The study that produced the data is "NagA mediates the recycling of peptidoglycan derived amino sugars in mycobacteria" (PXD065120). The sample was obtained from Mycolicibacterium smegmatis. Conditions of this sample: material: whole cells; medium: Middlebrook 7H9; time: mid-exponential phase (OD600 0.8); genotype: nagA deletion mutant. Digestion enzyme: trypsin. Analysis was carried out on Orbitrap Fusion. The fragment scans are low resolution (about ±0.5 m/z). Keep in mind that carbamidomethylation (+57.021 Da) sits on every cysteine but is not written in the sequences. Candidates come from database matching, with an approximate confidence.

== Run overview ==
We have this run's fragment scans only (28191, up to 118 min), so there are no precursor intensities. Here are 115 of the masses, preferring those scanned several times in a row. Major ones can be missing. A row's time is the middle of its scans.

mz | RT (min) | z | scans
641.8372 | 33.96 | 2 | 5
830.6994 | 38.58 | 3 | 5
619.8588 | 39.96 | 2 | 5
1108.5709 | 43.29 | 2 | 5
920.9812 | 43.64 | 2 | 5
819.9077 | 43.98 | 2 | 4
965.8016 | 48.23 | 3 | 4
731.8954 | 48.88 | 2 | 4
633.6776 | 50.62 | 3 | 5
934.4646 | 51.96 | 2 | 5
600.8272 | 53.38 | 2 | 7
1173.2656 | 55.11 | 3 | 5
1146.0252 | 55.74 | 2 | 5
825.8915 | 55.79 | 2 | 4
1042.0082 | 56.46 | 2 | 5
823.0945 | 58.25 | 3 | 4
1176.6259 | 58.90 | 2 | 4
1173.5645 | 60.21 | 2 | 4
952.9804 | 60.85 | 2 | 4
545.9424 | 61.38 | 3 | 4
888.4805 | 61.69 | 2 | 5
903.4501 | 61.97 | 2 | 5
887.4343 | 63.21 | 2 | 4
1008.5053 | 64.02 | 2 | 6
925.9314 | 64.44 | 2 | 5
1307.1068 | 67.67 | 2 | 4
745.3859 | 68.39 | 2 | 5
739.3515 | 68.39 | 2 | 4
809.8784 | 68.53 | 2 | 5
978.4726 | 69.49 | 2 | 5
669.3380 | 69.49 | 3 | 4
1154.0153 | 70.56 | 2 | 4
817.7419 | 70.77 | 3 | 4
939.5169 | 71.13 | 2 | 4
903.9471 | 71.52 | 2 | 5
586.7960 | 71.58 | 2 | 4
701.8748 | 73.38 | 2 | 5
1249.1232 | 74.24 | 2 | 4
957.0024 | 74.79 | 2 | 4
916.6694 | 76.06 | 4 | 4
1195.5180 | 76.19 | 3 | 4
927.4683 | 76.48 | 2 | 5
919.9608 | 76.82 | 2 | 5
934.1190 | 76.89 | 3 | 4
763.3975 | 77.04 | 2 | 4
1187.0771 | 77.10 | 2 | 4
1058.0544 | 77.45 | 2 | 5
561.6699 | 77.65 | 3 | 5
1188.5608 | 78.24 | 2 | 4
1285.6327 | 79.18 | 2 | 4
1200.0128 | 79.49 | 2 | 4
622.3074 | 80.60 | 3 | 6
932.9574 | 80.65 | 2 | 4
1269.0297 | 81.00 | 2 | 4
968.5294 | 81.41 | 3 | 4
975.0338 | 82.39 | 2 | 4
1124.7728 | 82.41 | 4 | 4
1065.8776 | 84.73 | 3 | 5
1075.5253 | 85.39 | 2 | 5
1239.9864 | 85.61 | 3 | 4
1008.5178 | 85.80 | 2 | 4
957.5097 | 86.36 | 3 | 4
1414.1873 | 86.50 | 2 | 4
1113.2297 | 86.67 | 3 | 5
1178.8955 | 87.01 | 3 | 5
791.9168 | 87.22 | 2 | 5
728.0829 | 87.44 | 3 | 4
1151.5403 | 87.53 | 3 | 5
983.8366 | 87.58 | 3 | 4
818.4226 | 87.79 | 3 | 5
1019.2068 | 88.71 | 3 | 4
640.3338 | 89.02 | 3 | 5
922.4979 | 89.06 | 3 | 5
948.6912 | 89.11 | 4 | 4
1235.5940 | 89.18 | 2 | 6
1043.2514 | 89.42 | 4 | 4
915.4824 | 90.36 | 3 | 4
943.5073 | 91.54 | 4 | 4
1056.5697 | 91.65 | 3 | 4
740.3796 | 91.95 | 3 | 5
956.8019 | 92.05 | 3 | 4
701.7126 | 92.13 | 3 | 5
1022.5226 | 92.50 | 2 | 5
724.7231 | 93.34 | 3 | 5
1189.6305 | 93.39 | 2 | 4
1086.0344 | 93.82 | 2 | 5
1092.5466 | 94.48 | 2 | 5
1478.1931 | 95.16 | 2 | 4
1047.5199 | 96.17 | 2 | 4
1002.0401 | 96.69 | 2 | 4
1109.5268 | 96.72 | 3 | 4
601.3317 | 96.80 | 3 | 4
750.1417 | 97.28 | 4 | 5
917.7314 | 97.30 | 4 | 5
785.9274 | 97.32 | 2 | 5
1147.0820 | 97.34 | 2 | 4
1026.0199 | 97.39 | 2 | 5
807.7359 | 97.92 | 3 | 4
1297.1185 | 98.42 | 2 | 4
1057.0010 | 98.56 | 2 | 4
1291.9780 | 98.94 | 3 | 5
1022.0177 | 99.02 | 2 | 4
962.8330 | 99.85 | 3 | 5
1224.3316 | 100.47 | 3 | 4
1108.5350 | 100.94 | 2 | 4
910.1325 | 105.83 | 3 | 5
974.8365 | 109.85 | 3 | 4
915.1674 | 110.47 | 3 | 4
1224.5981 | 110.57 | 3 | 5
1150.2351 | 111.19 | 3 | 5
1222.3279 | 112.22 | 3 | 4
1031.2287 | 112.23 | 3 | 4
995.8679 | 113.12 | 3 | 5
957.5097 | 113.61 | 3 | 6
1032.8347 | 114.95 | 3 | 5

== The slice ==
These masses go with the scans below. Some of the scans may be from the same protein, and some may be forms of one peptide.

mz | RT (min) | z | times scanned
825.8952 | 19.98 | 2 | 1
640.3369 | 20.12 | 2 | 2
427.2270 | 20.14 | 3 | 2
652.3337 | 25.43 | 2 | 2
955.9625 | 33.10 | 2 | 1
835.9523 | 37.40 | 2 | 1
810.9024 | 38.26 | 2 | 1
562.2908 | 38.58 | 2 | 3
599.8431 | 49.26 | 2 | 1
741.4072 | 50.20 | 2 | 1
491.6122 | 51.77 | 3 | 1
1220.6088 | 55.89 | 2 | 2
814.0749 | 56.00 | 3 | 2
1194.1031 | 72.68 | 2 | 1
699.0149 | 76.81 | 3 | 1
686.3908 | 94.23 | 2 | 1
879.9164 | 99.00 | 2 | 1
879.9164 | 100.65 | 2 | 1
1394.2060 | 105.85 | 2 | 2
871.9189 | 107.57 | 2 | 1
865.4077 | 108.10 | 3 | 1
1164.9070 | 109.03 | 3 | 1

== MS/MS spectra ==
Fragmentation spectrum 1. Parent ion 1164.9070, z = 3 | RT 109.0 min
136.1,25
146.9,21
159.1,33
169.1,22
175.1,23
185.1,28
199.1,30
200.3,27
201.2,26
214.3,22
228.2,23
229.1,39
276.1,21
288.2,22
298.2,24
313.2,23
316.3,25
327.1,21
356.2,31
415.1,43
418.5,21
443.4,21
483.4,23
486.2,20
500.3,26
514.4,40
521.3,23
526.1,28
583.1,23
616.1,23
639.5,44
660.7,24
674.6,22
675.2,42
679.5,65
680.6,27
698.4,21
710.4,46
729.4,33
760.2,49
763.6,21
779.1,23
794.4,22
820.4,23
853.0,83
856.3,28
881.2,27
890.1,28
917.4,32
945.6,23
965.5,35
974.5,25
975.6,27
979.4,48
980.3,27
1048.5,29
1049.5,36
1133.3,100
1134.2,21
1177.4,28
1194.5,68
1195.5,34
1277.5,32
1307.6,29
Ions assigned:
- y1, 175.1
- y2, 276.1
- y6, 679.5
- y7, 794.4
- y9, 979.4
- y11, 1194.5
- y12, 1307.6
- b2, 169.1
- b3, 316.3
- b4, 415.1
- b5, 514.4
- b10, 1049.5
- b12, 1277.5
- b3-H2O, 298.2
- a3, 288.2
- y6 iso1, 680.6
- y9 iso1, 980.3
- y11 iso1, 1195.5
Putative peptide: APFVVFSDADLDAAVQGAVAGALINTGQDCTAATR
Match confidence: strong, 90%
Alternatives: none

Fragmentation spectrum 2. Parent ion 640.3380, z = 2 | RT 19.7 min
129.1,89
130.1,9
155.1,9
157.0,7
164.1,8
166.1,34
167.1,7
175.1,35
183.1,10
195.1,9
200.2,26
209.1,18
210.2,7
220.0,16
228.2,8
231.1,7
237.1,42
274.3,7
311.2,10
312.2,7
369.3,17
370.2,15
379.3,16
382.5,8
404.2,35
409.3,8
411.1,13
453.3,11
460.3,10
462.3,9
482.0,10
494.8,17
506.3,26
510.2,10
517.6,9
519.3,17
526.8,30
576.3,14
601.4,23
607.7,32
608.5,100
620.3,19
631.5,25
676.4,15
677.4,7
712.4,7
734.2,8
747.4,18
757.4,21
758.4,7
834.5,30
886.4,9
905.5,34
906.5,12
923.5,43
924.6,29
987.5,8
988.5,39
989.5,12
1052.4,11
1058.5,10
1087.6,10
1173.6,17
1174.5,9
Ions assigned:
- y1, 175.1
- y3, 369.3
- y4, 506.3
- y6, 676.4
- y7, 747.4
- y8, 834.5
- y9, 905.5
- y9 2+, 453.3
- y10, 1052.4
- y10 2+, 526.8
- b2, 228.2
- y1-H2O, 157.0
- b8-NH3, 757.4
- b11-H2O, 1087.6
- a2, 200.2
- y11 2+ or a6, 576.3
- parent-H2O 2+, 631.5
- y6 iso1, 677.4
- b8-NH3 iso1, 758.4
- y9 iso1, 906.5
Putative peptide: KVM(ox)ASAAVHGHR
Match confidence: very strong, 99%
Alternatives: none

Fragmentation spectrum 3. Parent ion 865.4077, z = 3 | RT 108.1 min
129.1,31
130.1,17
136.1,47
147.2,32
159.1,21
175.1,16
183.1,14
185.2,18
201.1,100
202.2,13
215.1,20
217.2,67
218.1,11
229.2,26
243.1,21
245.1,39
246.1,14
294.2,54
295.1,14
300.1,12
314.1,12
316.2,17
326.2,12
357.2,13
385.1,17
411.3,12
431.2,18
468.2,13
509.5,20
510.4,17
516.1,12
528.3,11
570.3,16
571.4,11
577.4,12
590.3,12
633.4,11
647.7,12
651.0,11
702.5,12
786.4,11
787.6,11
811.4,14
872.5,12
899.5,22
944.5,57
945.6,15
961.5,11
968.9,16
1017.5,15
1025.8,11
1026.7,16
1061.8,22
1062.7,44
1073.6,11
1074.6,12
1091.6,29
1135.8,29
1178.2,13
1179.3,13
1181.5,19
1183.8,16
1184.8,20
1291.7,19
Ions assigned:
- y1, 147.2
- y2, 294.2
- y4, 570.3
- y6, 786.4
- y8, 944.5
- y9, 1073.6
- y15 2+, 968.9
- y17 2+, 1061.8
- y19 2+, 1183.8
- b2, 229.2
- b3, 326.2
- y1-H2O, 129.1
- a2, 201.1
- immonium Y, 136.1
- immonium W, 159.1
- y8 iso1, 945.6
Putative peptide: DLPFADWERDYLEGTTDYIFK
Match confidence: very strong, 99%
Alternatives: none

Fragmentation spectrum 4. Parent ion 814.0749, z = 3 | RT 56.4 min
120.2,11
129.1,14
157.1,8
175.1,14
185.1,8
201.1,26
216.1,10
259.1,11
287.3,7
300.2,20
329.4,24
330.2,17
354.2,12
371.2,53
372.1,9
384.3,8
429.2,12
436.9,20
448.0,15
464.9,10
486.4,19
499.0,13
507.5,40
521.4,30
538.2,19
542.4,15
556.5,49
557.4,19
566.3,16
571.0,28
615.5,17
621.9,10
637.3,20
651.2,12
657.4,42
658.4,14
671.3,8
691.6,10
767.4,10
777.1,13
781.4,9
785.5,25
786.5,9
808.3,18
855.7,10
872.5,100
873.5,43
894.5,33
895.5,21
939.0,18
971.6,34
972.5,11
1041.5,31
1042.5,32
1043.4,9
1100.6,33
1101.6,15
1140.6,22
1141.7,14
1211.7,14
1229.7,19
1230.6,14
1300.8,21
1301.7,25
Ions assigned:
- y1, 175.1
- y3, 371.2
- y5, 556.5
- y6, 657.4
- y6 2+, 329.4
- y7, 785.5
- y8, 872.5
- y8 2+, 436.9
- y9, 971.6
- y9 2+, 486.4
- y10, 1100.6
- y11, 1229.7
- y11 2+, 615.5
- y12, 1300.8
- y12 2+, 651.2
- b2, 185.1
- b3, 300.2
- b4, 429.2
- b5, 566.3
- b6, 637.3
- b8, 894.5
- b8 2+, 448.0
- b9, 1041.5
- b9 2+, 521.4
- b10, 1140.6
- b10 2+, 571.0
- y1-H2O or a2, 157.1
- b11 or y11-H2O, 1211.7
- parent-H2O 3+, 808.3
- immonium F, 120.2
- y3 iso1, 372.1
- y5 iso1, 557.4
- y6 iso1, 658.4
- y7 iso1, 786.5
- y8 iso1, 873.5
- b8 iso1, 895.5
- y9 iso1, 972.5
- y10 iso1, 1101.6
- b10 iso1, 1141.7
- y11 iso1, 1230.6
Putative peptide: LADEHAEQFVAEEVSQTGKPVR
Match confidence: very strong, 99%
Alternatives: none

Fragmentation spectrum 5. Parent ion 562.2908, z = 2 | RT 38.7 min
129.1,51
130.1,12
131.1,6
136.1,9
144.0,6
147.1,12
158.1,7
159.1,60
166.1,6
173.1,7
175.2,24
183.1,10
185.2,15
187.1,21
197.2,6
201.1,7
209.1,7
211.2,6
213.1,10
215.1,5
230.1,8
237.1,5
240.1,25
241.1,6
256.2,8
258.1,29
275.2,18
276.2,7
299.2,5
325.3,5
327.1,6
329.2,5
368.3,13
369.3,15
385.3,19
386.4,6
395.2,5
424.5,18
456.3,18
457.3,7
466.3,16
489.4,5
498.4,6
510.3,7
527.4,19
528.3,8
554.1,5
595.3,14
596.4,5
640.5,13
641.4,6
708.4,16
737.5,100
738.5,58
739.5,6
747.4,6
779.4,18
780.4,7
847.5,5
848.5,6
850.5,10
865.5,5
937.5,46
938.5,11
Ions assigned:
- y1, 175.2
- y3, 395.2
- y4, 466.3
- y5, 595.3
- y6, 708.4
- y7, 779.4
- y8, 850.5
- y9, 937.5
- b2, 187.1
- y1-NH3, 158.1
- b3-H2O, 256.2
- b4-H2O, 327.1
- a2, 159.1
- immonium Y, 136.1
- y5 iso1, 596.4
- y7 iso1, 780.4
- y9 iso1, 938.5
Putative peptide: SVSAALEAGYR
Match confidence: very strong, 99%
Alternatives: none

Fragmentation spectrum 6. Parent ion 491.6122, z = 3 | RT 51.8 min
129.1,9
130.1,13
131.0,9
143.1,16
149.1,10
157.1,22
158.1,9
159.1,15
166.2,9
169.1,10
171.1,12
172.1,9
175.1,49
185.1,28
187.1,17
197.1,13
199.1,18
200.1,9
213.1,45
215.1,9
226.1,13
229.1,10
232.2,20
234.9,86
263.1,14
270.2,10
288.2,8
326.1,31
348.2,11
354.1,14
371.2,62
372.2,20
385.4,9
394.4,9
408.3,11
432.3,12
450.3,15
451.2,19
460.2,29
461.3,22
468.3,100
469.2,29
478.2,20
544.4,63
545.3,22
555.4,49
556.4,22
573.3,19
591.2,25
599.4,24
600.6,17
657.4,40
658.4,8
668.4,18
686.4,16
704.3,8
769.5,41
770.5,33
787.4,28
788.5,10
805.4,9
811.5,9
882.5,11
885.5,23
Ions assigned:
- y1, 175.1
- y3, 371.2
- y4, 468.3
- y4 2+, 234.9
- y5, 555.4
- y6, 668.4
- y7, 769.5
- y7 2+, 385.4
- y8, 882.5
- b4, 478.2
- b5, 591.2
- b6, 704.3
- b7, 805.4
- b2-H2O, 226.1
- b5-H2O, 573.3
- b6-H2O, 686.4
- b7-H2O, 787.4
- b7-H2O 2+, 394.4
- b4-H2O or b8 2+, 460.2
- y3 iso1, 372.2
- y4 iso1, 469.2
- y5 iso1, 556.4
- b7-H2O iso1, 788.5
Putative peptide: ENPHILTLSPPVR
Match confidence: very strong, 99%
Alternatives: none

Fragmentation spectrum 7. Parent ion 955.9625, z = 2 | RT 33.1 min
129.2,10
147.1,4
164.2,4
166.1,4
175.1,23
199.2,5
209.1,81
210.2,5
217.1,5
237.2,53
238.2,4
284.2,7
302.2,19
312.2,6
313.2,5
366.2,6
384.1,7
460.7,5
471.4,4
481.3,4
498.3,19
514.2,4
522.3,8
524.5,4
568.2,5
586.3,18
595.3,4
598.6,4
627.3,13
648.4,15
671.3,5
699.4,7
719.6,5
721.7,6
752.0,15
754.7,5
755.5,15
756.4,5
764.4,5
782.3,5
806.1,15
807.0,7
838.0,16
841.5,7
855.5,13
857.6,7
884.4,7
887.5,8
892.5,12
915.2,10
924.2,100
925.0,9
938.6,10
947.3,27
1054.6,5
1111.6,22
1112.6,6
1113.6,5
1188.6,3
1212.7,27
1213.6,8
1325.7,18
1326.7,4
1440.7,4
Ions assigned:
- y1, 175.1
- y2, 312.2
- y3, 498.3
- y4, 627.3
- y6, 884.4
- y8, 1054.6
- y9, 1111.6
- y10, 1212.7
- y11, 1325.7
- y12, 1440.7
- y13 2+, 764.4
- y14 2+, 838.0
- y15 2+, 887.5
- b2, 237.2
- b3, 384.1
- b4, 471.4
- b5, 586.3
- b6, 699.4
- y3-NH3, 481.3
- b3-H2O, 366.2
- b5-H2O, 568.2
- b7-H2O, 782.3
- a2, 209.1
- a6, 671.3
- y5 or y13-H2O 2+, 755.5
- b9-H2O or y7-NH3, 938.6
- parent-H2O 2+, 947.3
- y9 iso1, 1112.6
- y10 iso1, 1213.6
- y11 iso1, 1326.7
Putative peptide: HVM(ox)SDITGVAEKEWHR
Match confidence: very strong, 99%
Alternatives: none

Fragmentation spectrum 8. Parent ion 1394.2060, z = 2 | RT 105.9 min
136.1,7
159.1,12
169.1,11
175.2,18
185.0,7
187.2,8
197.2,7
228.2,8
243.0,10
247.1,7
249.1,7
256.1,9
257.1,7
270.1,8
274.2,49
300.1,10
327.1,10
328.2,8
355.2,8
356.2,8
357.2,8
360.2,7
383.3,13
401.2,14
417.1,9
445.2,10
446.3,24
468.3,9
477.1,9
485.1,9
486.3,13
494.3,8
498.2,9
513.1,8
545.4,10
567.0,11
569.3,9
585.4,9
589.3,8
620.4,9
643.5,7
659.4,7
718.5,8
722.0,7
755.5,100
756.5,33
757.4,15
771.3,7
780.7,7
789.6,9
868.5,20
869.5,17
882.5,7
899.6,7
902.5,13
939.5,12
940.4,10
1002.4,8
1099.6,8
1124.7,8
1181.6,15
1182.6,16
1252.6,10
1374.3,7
Ions assigned:
- y1, 175.2
- y2, 274.2
- y4, 446.3
- y5, 545.4
- y7, 755.5
- y8, 868.5
- y9, 939.5
- y11, 1124.7
- y12, 1181.6
- y13, 1252.6
- b2, 243.0
- b3, 300.1
- b4, 401.2
- y2-H2O, 256.1
- b4-H2O, 383.3
- b6-H2O, 659.4
- b9-H2O, 902.5
- a5, 486.3
- immonium Y, 136.1
- y7 iso1, 756.5
Putative peptide: LEGTIYTAAEEIEDAGGQALPIVGDVR
Match confidence: very strong, 99%
Alternatives: none

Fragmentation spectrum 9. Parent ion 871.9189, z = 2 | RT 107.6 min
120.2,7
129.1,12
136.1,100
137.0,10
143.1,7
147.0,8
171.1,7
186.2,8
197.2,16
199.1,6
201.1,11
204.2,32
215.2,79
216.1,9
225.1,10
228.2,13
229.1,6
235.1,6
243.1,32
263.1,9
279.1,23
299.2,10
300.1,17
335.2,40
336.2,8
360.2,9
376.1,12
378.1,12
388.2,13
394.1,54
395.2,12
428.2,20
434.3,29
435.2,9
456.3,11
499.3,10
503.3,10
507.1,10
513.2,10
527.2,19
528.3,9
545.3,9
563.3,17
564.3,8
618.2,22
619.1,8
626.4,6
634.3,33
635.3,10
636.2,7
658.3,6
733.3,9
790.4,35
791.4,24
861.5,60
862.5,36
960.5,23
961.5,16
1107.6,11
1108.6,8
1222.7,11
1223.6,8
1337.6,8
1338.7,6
Ions assigned:
- y1, 147.0
- y2, 204.2
- y3, 335.2
- y4, 434.3
- y5, 563.3
- y6, 634.3
- y7, 733.3
- y8, 790.4
- y9, 861.5
- y10, 960.5
- y11, 1107.6
- y12, 1222.7
- y13, 1337.6
- b2, 243.1
- b5, 636.2
- y1-H2O, 129.1
- y2-H2O, 186.2
- b2-H2O, 225.1
- b3-H2O, 388.2
- b4-H2O, 503.3
- b5-H2O, 618.2
- a2, 215.2
- a3, 378.1
- y5-H2O or y11-H2O 2+, 545.3
- immonium F, 120.2
- immonium Y, 136.1
- y4 iso1, 435.2
- y5 iso1, 564.3
- b5-H2O iso1, 619.1
- y6 iso1, 635.3
- y9 iso1, 862.5
- y10 iso1, 961.5
- y11 iso1, 1108.6
- y12 iso1, 1223.6
- y13 iso1, 1338.7
Putative peptide: ELYDDFVAGVAEVMGK
Match confidence: very strong, 99%
Alternatives: none

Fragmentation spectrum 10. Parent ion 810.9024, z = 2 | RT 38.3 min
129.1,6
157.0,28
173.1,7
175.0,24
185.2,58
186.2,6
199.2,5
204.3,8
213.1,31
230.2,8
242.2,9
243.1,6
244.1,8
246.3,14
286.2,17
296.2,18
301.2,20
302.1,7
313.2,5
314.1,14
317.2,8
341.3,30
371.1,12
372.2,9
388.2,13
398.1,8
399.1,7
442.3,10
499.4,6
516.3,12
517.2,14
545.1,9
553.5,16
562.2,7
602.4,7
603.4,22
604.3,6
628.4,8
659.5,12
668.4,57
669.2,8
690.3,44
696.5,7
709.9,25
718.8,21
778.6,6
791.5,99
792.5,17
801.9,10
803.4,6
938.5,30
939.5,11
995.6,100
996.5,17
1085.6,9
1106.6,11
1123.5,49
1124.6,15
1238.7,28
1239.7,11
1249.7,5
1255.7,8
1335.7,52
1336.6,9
Ions assigned:
- y1, 175.0
- y2, 246.3
- y3, 317.2
- y4, 388.2
- y5, 516.3
- y6, 603.4
- y7, 690.3
- y8, 791.5
- y9, 938.5
- y10, 995.6
- y11, 1123.5
- y11 2+, 562.2
- y12, 1238.7
- y13, 1335.7
- y13 2+, 668.4
- y14 2+, 718.8
- b2, 185.2
- b3, 286.2
- y4-NH3, 371.1
- y5-NH3, 499.4
- y11-NH3, 1106.6
- y13-H2O 2+, 659.5
- y14-H2O 2+, 709.9
- a2 or y1-H2O, 157.0
- parent-H2O 2+, 801.9
- y6 iso1, 604.3
- y8 iso1, 792.5
- y9 iso1, 939.5
- y10 iso1, 996.5
- y11 iso1, 1124.6
- y12 iso1, 1239.7
- y13 iso1, 1336.6
Putative peptide: LATPDQGFTSSQAAAR
Match confidence: very strong, 99%
Alternatives: none

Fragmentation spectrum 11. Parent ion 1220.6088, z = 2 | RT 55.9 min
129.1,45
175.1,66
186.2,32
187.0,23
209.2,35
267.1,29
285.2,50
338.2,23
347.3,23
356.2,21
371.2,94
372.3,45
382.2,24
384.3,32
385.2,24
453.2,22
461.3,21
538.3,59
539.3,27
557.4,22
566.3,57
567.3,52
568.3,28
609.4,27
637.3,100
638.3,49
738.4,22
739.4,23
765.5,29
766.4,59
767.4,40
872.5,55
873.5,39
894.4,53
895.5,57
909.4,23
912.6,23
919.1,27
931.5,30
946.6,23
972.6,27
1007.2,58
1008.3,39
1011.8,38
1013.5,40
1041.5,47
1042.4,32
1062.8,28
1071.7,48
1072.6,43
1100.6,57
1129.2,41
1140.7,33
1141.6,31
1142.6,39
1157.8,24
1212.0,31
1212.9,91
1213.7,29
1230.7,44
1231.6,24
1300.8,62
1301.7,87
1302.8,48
Same neutral mass as scan 4, in a different charge state and at about the same time. Recurring here: scan 4's b6, b8, b9, y1, y3, y8, y10 and y12.
Ions assigned:
- y1, 175.1
- y3, 371.2
- y8, 872.5
- y10, 1100.6
- y12, 1300.8
- b5, 566.3
- b6, 637.3
- b7, 766.4
- b8, 894.4
- b9, 1041.5
- y5-H2O, 538.3
- a6, 609.4
- a7, 738.4
- a9, 1013.5
- y5-H2O iso1, 539.3
- b6 iso1, 638.3
- y8 iso1, 873.5
- b9 iso1, 1042.4
Putative peptide: LADEHAEQFVAEEVSQTGKPVR
Match confidence: very strong, 99%
Alternatives: none

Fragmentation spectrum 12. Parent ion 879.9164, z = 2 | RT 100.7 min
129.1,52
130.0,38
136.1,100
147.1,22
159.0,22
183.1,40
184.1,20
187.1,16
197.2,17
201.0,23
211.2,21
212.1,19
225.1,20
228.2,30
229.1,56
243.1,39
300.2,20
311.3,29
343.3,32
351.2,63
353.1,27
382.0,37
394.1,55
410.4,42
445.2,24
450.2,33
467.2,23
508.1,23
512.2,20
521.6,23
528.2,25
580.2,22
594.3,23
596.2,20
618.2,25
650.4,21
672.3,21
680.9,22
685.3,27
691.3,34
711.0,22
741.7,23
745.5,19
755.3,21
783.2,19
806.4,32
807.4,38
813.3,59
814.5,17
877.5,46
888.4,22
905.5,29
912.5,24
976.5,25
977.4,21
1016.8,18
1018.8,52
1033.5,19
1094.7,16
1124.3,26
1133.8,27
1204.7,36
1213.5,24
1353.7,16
Against scan 9, the neutral mass is about 15.99 Da heavier. The peaks in common include scan 9's b2 and y1. Shifted by that mass: that scan's y3 to 351.2, y4 to 450.2, y6 to 650.4, y8 to 806.4, y9 to 877.5.
Ions assigned:
- y1, 147.1
- y3, 351.2
- y4, 450.2
- y6, 650.4
- y8, 806.4
- y9, 877.5
- y10, 976.5
- y13, 1353.7
- b2, 243.1
- b6, 783.2
- y1-H2O, 129.1
- y2-NH3, 187.1
- b2-H2O, 225.1
- b5-H2O, 618.2
- a6, 755.3
- immonium Y, 136.1
Putative peptide: ELYDDFVAGVAEVM(ox)GK
Match confidence: very strong, 99%
Alternatives: none

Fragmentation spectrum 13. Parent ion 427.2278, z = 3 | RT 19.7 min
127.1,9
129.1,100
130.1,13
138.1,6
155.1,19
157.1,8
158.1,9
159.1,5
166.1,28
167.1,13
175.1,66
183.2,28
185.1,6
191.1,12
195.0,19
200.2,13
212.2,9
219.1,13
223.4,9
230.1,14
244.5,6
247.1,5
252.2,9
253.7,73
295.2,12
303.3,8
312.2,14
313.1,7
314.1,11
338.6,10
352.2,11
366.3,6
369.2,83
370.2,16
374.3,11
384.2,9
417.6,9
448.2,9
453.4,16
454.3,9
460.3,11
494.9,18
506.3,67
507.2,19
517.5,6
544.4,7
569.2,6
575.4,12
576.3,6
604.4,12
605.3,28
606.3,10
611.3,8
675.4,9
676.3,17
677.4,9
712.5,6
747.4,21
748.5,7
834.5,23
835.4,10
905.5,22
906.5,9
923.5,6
Same neutral mass as scan 2, at another charge and at about the same time. Recurring here: scan 2's y1, y3, y4, y6, y7, y8, y9 and y9 2+.
Ions assigned:
- y1, 175.1
- y2, 312.2
- y3, 369.2
- y3 2+, 185.1
- y4, 506.3
- y4 2+, 253.7
- y5, 605.3
- y6, 676.3
- y7, 747.4
- y7 2+, 374.3
- y8, 834.5
- y9, 905.5
- y9 2+, 453.4
- b6, 604.4
- b7, 675.4
- y1-NH3, 158.1
- y2-NH3, 295.2
- b11-H2O 2+, 544.4
- a2, 200.2
- y6 2+ or b7 2+, 338.6
- y3 iso1, 370.2
- y4 iso1, 507.2
- y5 iso1, 606.3
- y6 iso1, 677.4
- y7 iso1, 748.5
- y8 iso1, 835.4
- y9 iso1, 906.5
Putative peptide: KVM(ox)ASAAVHGHR
Match confidence: very strong, 99%
Alternatives: none

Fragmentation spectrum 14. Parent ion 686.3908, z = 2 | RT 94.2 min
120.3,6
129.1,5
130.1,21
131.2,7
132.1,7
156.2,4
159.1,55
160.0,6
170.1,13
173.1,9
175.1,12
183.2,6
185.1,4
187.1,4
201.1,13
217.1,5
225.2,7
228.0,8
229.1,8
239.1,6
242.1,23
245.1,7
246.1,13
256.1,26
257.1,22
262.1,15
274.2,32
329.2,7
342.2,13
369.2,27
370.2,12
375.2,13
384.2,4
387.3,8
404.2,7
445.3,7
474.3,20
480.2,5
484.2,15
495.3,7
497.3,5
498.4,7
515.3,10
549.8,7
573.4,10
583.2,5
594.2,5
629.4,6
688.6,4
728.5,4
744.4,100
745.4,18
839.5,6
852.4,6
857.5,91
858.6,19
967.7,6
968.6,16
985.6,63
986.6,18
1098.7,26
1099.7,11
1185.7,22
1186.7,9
Ions assigned:
- y1, 175.1
- y2, 262.1
- y3, 375.2
- y4, 474.3
- y5, 573.4
- y7, 744.4
- y8, 857.5
- y9, 985.6
- y10, 1098.7
- y10 2+, 549.8
- y11, 1185.7
- b2, 274.2
- b3, 387.3
- b4, 515.3
- y2-NH3, 245.1
- y8-H2O, 839.5
- y9-H2O, 967.7
- y9-NH3, 968.6
- b2-H2O, 256.1
- b3-H2O, 369.2
- b4-H2O, 497.3
- a2, 246.1
- y7 iso1, 745.4
- y8 iso1, 858.6
- y9 iso1, 986.6
- y10 iso1, 1099.7
- y11 iso1, 1186.7
Putative peptide: WSIQLGNVVISR
Match confidence: very strong, 99%
Alternatives: none

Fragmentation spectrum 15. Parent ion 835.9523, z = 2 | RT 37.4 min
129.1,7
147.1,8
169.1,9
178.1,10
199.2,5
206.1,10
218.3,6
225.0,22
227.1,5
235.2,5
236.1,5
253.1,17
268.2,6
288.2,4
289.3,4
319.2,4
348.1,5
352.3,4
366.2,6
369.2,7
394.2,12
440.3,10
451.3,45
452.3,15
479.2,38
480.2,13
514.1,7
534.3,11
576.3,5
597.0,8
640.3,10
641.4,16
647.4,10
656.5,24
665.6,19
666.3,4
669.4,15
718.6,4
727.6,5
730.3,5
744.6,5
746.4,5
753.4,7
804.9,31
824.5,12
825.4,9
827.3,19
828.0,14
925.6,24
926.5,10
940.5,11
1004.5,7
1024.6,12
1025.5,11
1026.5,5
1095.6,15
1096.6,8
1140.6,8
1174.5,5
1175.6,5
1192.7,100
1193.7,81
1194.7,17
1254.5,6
Ions assigned:
- y3, 369.2
- y4, 440.3
- y6, 640.3
- y7, 753.4
- y8, 824.5
- y9, 925.6
- y10, 1024.6
- y11, 1095.6
- y12, 1192.7
- y12 2+, 597.0
- y13 2+, 665.6
- b2, 227.1
- b4, 479.2
- b5, 576.3
- b6, 647.4
- b7, 746.4
- y3-NH3, 352.3
- y13-H2O 2+, 656.5
- a2, 199.2
- parent-H2O 2+, 827.3
- b4 iso1, 480.2
- y9 iso1, 926.5
- y11 iso1, 1096.6
- y12 iso1, 1193.7
Putative peptide: LLDHPAVTAIAEAHGR
Match confidence: very strong, 99%
Alternatives: none

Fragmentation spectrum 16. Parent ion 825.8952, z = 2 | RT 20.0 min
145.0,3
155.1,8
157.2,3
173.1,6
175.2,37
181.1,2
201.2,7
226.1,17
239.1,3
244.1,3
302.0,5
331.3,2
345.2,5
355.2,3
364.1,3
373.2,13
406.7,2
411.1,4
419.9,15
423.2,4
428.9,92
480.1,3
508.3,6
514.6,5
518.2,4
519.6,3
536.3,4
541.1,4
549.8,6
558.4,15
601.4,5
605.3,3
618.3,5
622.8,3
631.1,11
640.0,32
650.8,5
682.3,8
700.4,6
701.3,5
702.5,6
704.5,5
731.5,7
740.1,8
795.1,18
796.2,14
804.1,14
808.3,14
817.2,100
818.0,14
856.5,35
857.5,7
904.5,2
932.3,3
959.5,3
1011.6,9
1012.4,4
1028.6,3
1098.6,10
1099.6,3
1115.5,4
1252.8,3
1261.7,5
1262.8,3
Ions assigned:
- y1, 175.2
- y2, 331.3
- y5, 618.3
- y7, 856.5
- y7 2+, 428.9
- y9, 1028.6
- y10, 1115.5
- y10 2+, 558.4
- y11 2+, 640.0
- y12 2+, 704.5
- y13 2+, 740.1
- b2, 173.1
- b3, 244.1
- b4, 373.2
- b5, 536.3
- b9, 932.3
- y1-H2O, 157.2
- y5-NH3, 601.4
- y7-H2O 2+, 419.9
- y9-NH3, 1011.6
- y10-NH3, 1098.6
- y11-NH3, 1261.7
- y11-H2O 2+, 631.1
- b2-H2O, 155.1
- b3-H2O, 226.1
- b4-H2O, 355.2
- b5-H2O, 518.2
- b6-H2O, 605.3
- a4, 345.2
- a5, 508.3
- a9, 904.5
- parent-H2O 2+, 817.2
- y7 iso1, 857.5
- y9-NH3 iso1, 1012.4
- y10-NH3 iso1, 1099.6
- y11-NH3 iso1, 1262.8
Putative peptide: ATAEYSGDHTSSIRR
Match confidence: very strong, 99%
Alternatives: none

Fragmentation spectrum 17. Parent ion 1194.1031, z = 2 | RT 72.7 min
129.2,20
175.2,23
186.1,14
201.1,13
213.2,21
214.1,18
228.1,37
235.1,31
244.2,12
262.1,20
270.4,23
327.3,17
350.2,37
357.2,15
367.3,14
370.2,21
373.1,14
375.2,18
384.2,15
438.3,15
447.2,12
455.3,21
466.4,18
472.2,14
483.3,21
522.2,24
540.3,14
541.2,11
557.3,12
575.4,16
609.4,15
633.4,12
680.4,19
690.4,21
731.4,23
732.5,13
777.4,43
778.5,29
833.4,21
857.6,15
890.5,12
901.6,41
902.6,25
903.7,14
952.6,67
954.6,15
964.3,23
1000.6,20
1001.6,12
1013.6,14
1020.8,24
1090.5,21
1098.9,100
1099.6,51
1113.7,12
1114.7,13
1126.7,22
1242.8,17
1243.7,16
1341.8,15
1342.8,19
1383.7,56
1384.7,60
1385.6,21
Ions assigned:
- y1, 175.2
- y5, 633.4
- y9, 1013.6
- y10, 1126.7
- y12, 1342.8
- y17 2+, 952.6
- b2, 213.2
- b8, 833.4
- b5-H2O, 466.4
- a7, 690.4
Putative peptide: IVVGDPHDPDTDLGPLISYAHR
Match confidence: strong, 90%
Alternatives: none

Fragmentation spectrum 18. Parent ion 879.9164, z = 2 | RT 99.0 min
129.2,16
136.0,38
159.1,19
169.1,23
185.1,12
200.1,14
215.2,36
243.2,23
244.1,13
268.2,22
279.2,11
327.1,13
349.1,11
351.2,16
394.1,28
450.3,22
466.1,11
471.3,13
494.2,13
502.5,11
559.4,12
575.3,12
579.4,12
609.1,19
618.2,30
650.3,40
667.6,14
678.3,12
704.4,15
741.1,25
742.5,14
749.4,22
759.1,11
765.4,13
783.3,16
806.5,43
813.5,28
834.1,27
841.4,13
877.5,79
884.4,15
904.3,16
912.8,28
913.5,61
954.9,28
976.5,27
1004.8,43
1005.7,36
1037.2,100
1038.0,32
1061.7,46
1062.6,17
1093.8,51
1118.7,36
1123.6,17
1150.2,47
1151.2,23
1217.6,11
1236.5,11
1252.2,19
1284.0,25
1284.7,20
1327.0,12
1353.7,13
The same precursor as scan 12, but 2 min earlier. The peaks in common include that scan's b6, y3, y4, y6, y8, y9, y10 and y13.
Ions assigned:
- y3, 351.2
- y4, 450.3
- y5, 579.4
- y6, 650.3
- y7, 749.4
- y8, 806.5
- y9, 877.5
- y10, 976.5
- y11, 1123.6
- y13, 1353.7
- y14 2+, 759.1
- b2, 243.2
- b6, 783.3
- y1-H2O, 129.2
- b5-H2O, 618.2
- b6-H2O, 765.4
- a2, 215.2
- immonium Y, 136.0
Putative peptide: ELYDDFVAGVAEVM(ox)GK
Match confidence: very strong, 99%
Alternatives: none

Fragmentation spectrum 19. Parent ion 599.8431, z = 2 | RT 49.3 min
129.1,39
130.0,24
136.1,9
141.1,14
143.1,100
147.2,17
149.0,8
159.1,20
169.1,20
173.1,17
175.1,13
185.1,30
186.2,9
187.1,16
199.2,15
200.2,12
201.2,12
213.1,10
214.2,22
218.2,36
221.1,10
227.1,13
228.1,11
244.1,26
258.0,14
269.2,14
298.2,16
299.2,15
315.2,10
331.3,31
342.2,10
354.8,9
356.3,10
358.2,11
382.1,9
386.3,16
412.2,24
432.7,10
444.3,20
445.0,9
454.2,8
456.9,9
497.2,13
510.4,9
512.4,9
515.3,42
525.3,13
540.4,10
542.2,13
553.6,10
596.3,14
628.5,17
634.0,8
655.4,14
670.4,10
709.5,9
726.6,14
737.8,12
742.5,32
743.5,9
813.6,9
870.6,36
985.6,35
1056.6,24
Ions assigned:
- y1, 147.2
- y2, 218.2
- y3, 331.3
- y4, 444.3
- y5, 515.3
- y6, 628.5
- y7, 742.5
- y8, 813.6
- y9, 870.6
- y10, 985.6
- y11, 1056.6
- b2, 143.1
- b3, 214.2
- b5, 386.3
- y1-H2O, 129.1
- y2-NH3, 201.2
- a5, 358.2
- y7 iso1, 743.5
Putative peptide: AAADGANIALIAK
Match confidence: very strong, 99%
Alternatives: none

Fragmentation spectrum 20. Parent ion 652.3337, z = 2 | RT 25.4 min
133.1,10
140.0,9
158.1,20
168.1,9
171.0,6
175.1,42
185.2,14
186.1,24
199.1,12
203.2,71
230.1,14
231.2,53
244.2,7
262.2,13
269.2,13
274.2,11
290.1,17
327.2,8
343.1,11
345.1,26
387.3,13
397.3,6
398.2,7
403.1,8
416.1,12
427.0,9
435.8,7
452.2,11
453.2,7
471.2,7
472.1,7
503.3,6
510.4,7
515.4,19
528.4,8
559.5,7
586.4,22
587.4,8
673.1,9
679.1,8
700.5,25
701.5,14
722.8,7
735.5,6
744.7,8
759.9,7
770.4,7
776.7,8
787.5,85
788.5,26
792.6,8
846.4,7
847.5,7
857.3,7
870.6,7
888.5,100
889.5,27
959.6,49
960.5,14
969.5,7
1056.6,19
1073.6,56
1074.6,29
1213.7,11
Ions assigned:
- y1, 175.1
- y2, 274.2
- y3, 387.3
- y4, 515.4
- y5, 586.4
- y6, 700.5
- y7, 787.5
- y8, 888.5
- y9, 959.6
- y10, 1073.6
- b2, 231.2
- b3, 345.1
- b4, 416.1
- y1-NH3, 158.1
- y7-NH3, 770.4
- y8-H2O, 870.6
- y8-H2O 2+, 435.8
- y10-NH3, 1056.6
- y10-H2O 2+, 528.4
- b3-H2O, 327.2
- b4-H2O, 398.2
- a2, 203.2
- y5 iso1, 587.4
- y6 iso1, 701.5
- y7 iso1, 788.5
- y8 iso1, 889.5
- y9 iso1, 960.5
- y10 iso1, 1074.6
Putative peptide: TENATSNAQLVR
Match confidence: very strong, 99%
Alternatives: none

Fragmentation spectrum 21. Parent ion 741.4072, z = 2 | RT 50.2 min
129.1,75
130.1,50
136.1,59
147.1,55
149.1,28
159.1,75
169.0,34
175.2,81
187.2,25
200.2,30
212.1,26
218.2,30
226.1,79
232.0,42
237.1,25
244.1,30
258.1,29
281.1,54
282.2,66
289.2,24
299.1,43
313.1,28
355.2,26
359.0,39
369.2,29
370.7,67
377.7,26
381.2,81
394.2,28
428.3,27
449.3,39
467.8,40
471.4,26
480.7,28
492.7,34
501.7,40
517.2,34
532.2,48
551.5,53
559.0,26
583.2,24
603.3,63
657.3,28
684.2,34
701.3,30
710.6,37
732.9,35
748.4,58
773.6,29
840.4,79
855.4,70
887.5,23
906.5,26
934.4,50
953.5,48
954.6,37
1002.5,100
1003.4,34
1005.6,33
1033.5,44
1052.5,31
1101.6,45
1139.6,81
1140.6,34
Ions assigned:
- y1, 175.2
- y8, 840.4
- y9, 953.5
- y10, 1052.5
- y11, 1139.6
- b3, 244.1
- b3-H2O, 226.1
- y9 iso1, 954.6
- y11 iso1, 1140.6
Putative peptide: ATAVSVLEAAGHTVR
Match confidence: strong, 90%
Alternatives: none

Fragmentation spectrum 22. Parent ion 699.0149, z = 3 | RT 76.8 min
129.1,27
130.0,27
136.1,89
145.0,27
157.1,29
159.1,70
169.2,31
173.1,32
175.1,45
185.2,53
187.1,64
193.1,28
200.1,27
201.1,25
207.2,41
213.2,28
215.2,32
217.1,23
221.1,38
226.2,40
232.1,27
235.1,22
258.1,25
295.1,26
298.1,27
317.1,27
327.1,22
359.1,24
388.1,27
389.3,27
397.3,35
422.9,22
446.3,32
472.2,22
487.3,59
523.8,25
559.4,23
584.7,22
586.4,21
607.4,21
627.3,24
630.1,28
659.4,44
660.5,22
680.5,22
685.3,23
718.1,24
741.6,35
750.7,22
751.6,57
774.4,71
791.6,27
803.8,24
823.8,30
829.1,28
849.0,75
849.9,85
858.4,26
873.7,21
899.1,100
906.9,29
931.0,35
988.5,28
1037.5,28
Ions assigned:
- y1, 175.1
- y3, 317.1
- y5, 487.3
- y7, 659.4
- y8, 774.4
- y10, 988.5
- b2, 187.1
- y1-H2O, 157.1
- b2-H2O, 169.2
- a2, 159.1
- immonium Y, 136.1
- y7 iso1, 660.5
Putative peptide: SVSEYNLATAADVDTAVAAAR
Match confidence: very strong, 99%
Alternatives: none

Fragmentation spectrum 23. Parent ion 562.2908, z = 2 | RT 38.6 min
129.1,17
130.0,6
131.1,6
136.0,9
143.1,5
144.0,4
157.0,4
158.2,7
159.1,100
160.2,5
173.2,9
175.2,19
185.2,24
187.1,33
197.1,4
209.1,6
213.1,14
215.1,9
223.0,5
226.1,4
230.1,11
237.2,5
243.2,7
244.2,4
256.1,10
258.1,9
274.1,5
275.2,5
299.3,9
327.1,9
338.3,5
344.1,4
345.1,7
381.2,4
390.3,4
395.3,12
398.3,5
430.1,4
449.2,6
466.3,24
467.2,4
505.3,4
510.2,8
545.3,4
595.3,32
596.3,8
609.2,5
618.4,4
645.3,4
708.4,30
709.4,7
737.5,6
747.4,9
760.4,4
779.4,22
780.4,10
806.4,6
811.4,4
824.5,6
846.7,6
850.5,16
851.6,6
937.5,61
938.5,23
Same precursor as scan 5 and at about the same time. Shared peaks include scan 5's y1, y3, y4, y5, y6, y7, y8 and y9.
Ions assigned:
- y1, 175.2
- y2, 338.3
- y3, 395.3
- y4, 466.3
- y5, 595.3
- y6, 708.4
- y7, 779.4
- y7 2+, 390.3
- y8, 850.5
- y9, 937.5
- b2, 187.1
- y1-H2O, 157.0
- y1-NH3, 158.2
- y4-NH3, 449.2
- b3-H2O, 256.1
- b4-H2O, 327.1
- b5-H2O, 398.3
- a2, 159.1
- immonium Y, 136.0
- y4 iso1, 467.2
- y5 iso1, 596.3
- y6 iso1, 709.4
- y7 iso1, 780.4
- y8 iso1, 851.6
- y9 iso1, 938.5
Putative peptide: SVSAALEAGYR
Match confidence: very strong, 99%
Alternatives: none

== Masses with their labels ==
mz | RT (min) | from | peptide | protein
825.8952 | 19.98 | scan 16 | ATAEYSGDHTSSIRR | Betaine-aldehyde dehydrogenase (I7FYK1)
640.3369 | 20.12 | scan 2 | KVM(ox)ASAAVHGHR | Betaine-aldehyde dehydrogenase (I7FYK1)
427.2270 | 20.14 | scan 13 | KVM(ox)ASAAVHGHR | Betaine-aldehyde dehydrogenase (I7FYK1)
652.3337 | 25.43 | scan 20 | TENATSNAQLVR | 3-keto-5-aminohexanoate cleavage enzyme (A0R5Z8)
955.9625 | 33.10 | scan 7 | HVM(ox)SDITGVAEKEWHR | Betaine-aldehyde dehydrogenase (I7FYK1)
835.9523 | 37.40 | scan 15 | LLDHPAVTAIAEAHGR | MSMEG_2407
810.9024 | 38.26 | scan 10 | LATPDQGFTSSQAAAR | MSMEG_2407
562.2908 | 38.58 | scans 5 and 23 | SVSAALEAGYR | MSMEG_2407
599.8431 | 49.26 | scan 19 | AAADGANIALIAK | Short chain dehydrogenase (A0QTM2)
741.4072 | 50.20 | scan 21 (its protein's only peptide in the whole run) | ATAVSVLEAAGHTVR | Acetyltransferase (I7G0V0) (rests on one peptide)
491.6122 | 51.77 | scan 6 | ENPHILTLSPPVR | Short chain dehydrogenase (A0QTM2)
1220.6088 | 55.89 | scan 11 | LADEHAEQFVAEEVSQTGKPVR | Betaine-aldehyde dehydrogenase (I7FYK1)
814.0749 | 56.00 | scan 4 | LADEHAEQFVAEEVSQTGKPVR | Betaine-aldehyde dehydrogenase (I7FYK1)
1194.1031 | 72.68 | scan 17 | IVVGDPHDPDTDLGPLISYAHR | Betaine-aldehyde dehydrogenase (I7FYK1)
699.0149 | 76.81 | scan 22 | SVSEYNLATAADVDTAVAAAR | Betaine-aldehyde dehydrogenase (I7FYK1)
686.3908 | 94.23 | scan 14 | WSIQLGNVVISR | MSMEG_2407
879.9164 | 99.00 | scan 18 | ELYDDFVAGVAEVM(ox)GK | Betaine-aldehyde dehydrogenase (I7FYK1)
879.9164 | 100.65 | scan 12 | ELYDDFVAGVAEVM(ox)GK | Betaine-aldehyde dehydrogenase (I7FYK1)
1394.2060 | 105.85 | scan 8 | LEGTIYTAAEEIEDAGGQALPIVGDVR | Short chain dehydrogenase (A0QTM2)
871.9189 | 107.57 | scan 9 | ELYDDFVAGVAEVMGK | Betaine-aldehyde dehydrogenase (I7FYK1)
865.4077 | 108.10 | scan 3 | DLPFADWERDYLEGTTDYIFK | 3-keto-5-aminohexanoate cleavage enzyme (A0R5Z8)
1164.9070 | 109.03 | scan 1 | APFVVFSDADLDAAVQGAVAGALINTGQDCTAATR | Betaine-aldehyde dehydrogenase (I7FYK1)

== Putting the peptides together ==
- Scans 1, 2, 4, 7, 9, 11, 12, 13, 16, 17, 18 and 22: 8 peptides of Betaine-aldehyde dehydrogenase (MSMEI_1625, I7FYK1). These scans cover residues 34-54, 78-99, 127-141, 237-248, 257-291, 297-334 and 474-489 of its 495 residues.
- Scans 3 and 20: 2 peptides of 3-keto-5-aminohexanoate cleavage enzyme (MSMEG_6373, A0R5Z8). These scans cover residues 128-148 and 268-279 of its 312 residues.
- Scans 5, 10, 14, 15 and 23: 4 peptides of Aldo-keto reductase MSMEG_2407/MSMEI_2346 (MSMEG_2407, A0QV09). These scans cover residues 40-50, 84-99, 203-218 and 227-238 of its 283 residues.
- Scans 6, 8 and 19: 3 peptides of Short chain dehydrogenase (MSMEG_1894, A0QTM2). These scans cover residues 31-43, 51-77 and 145-157 of its 288 residues.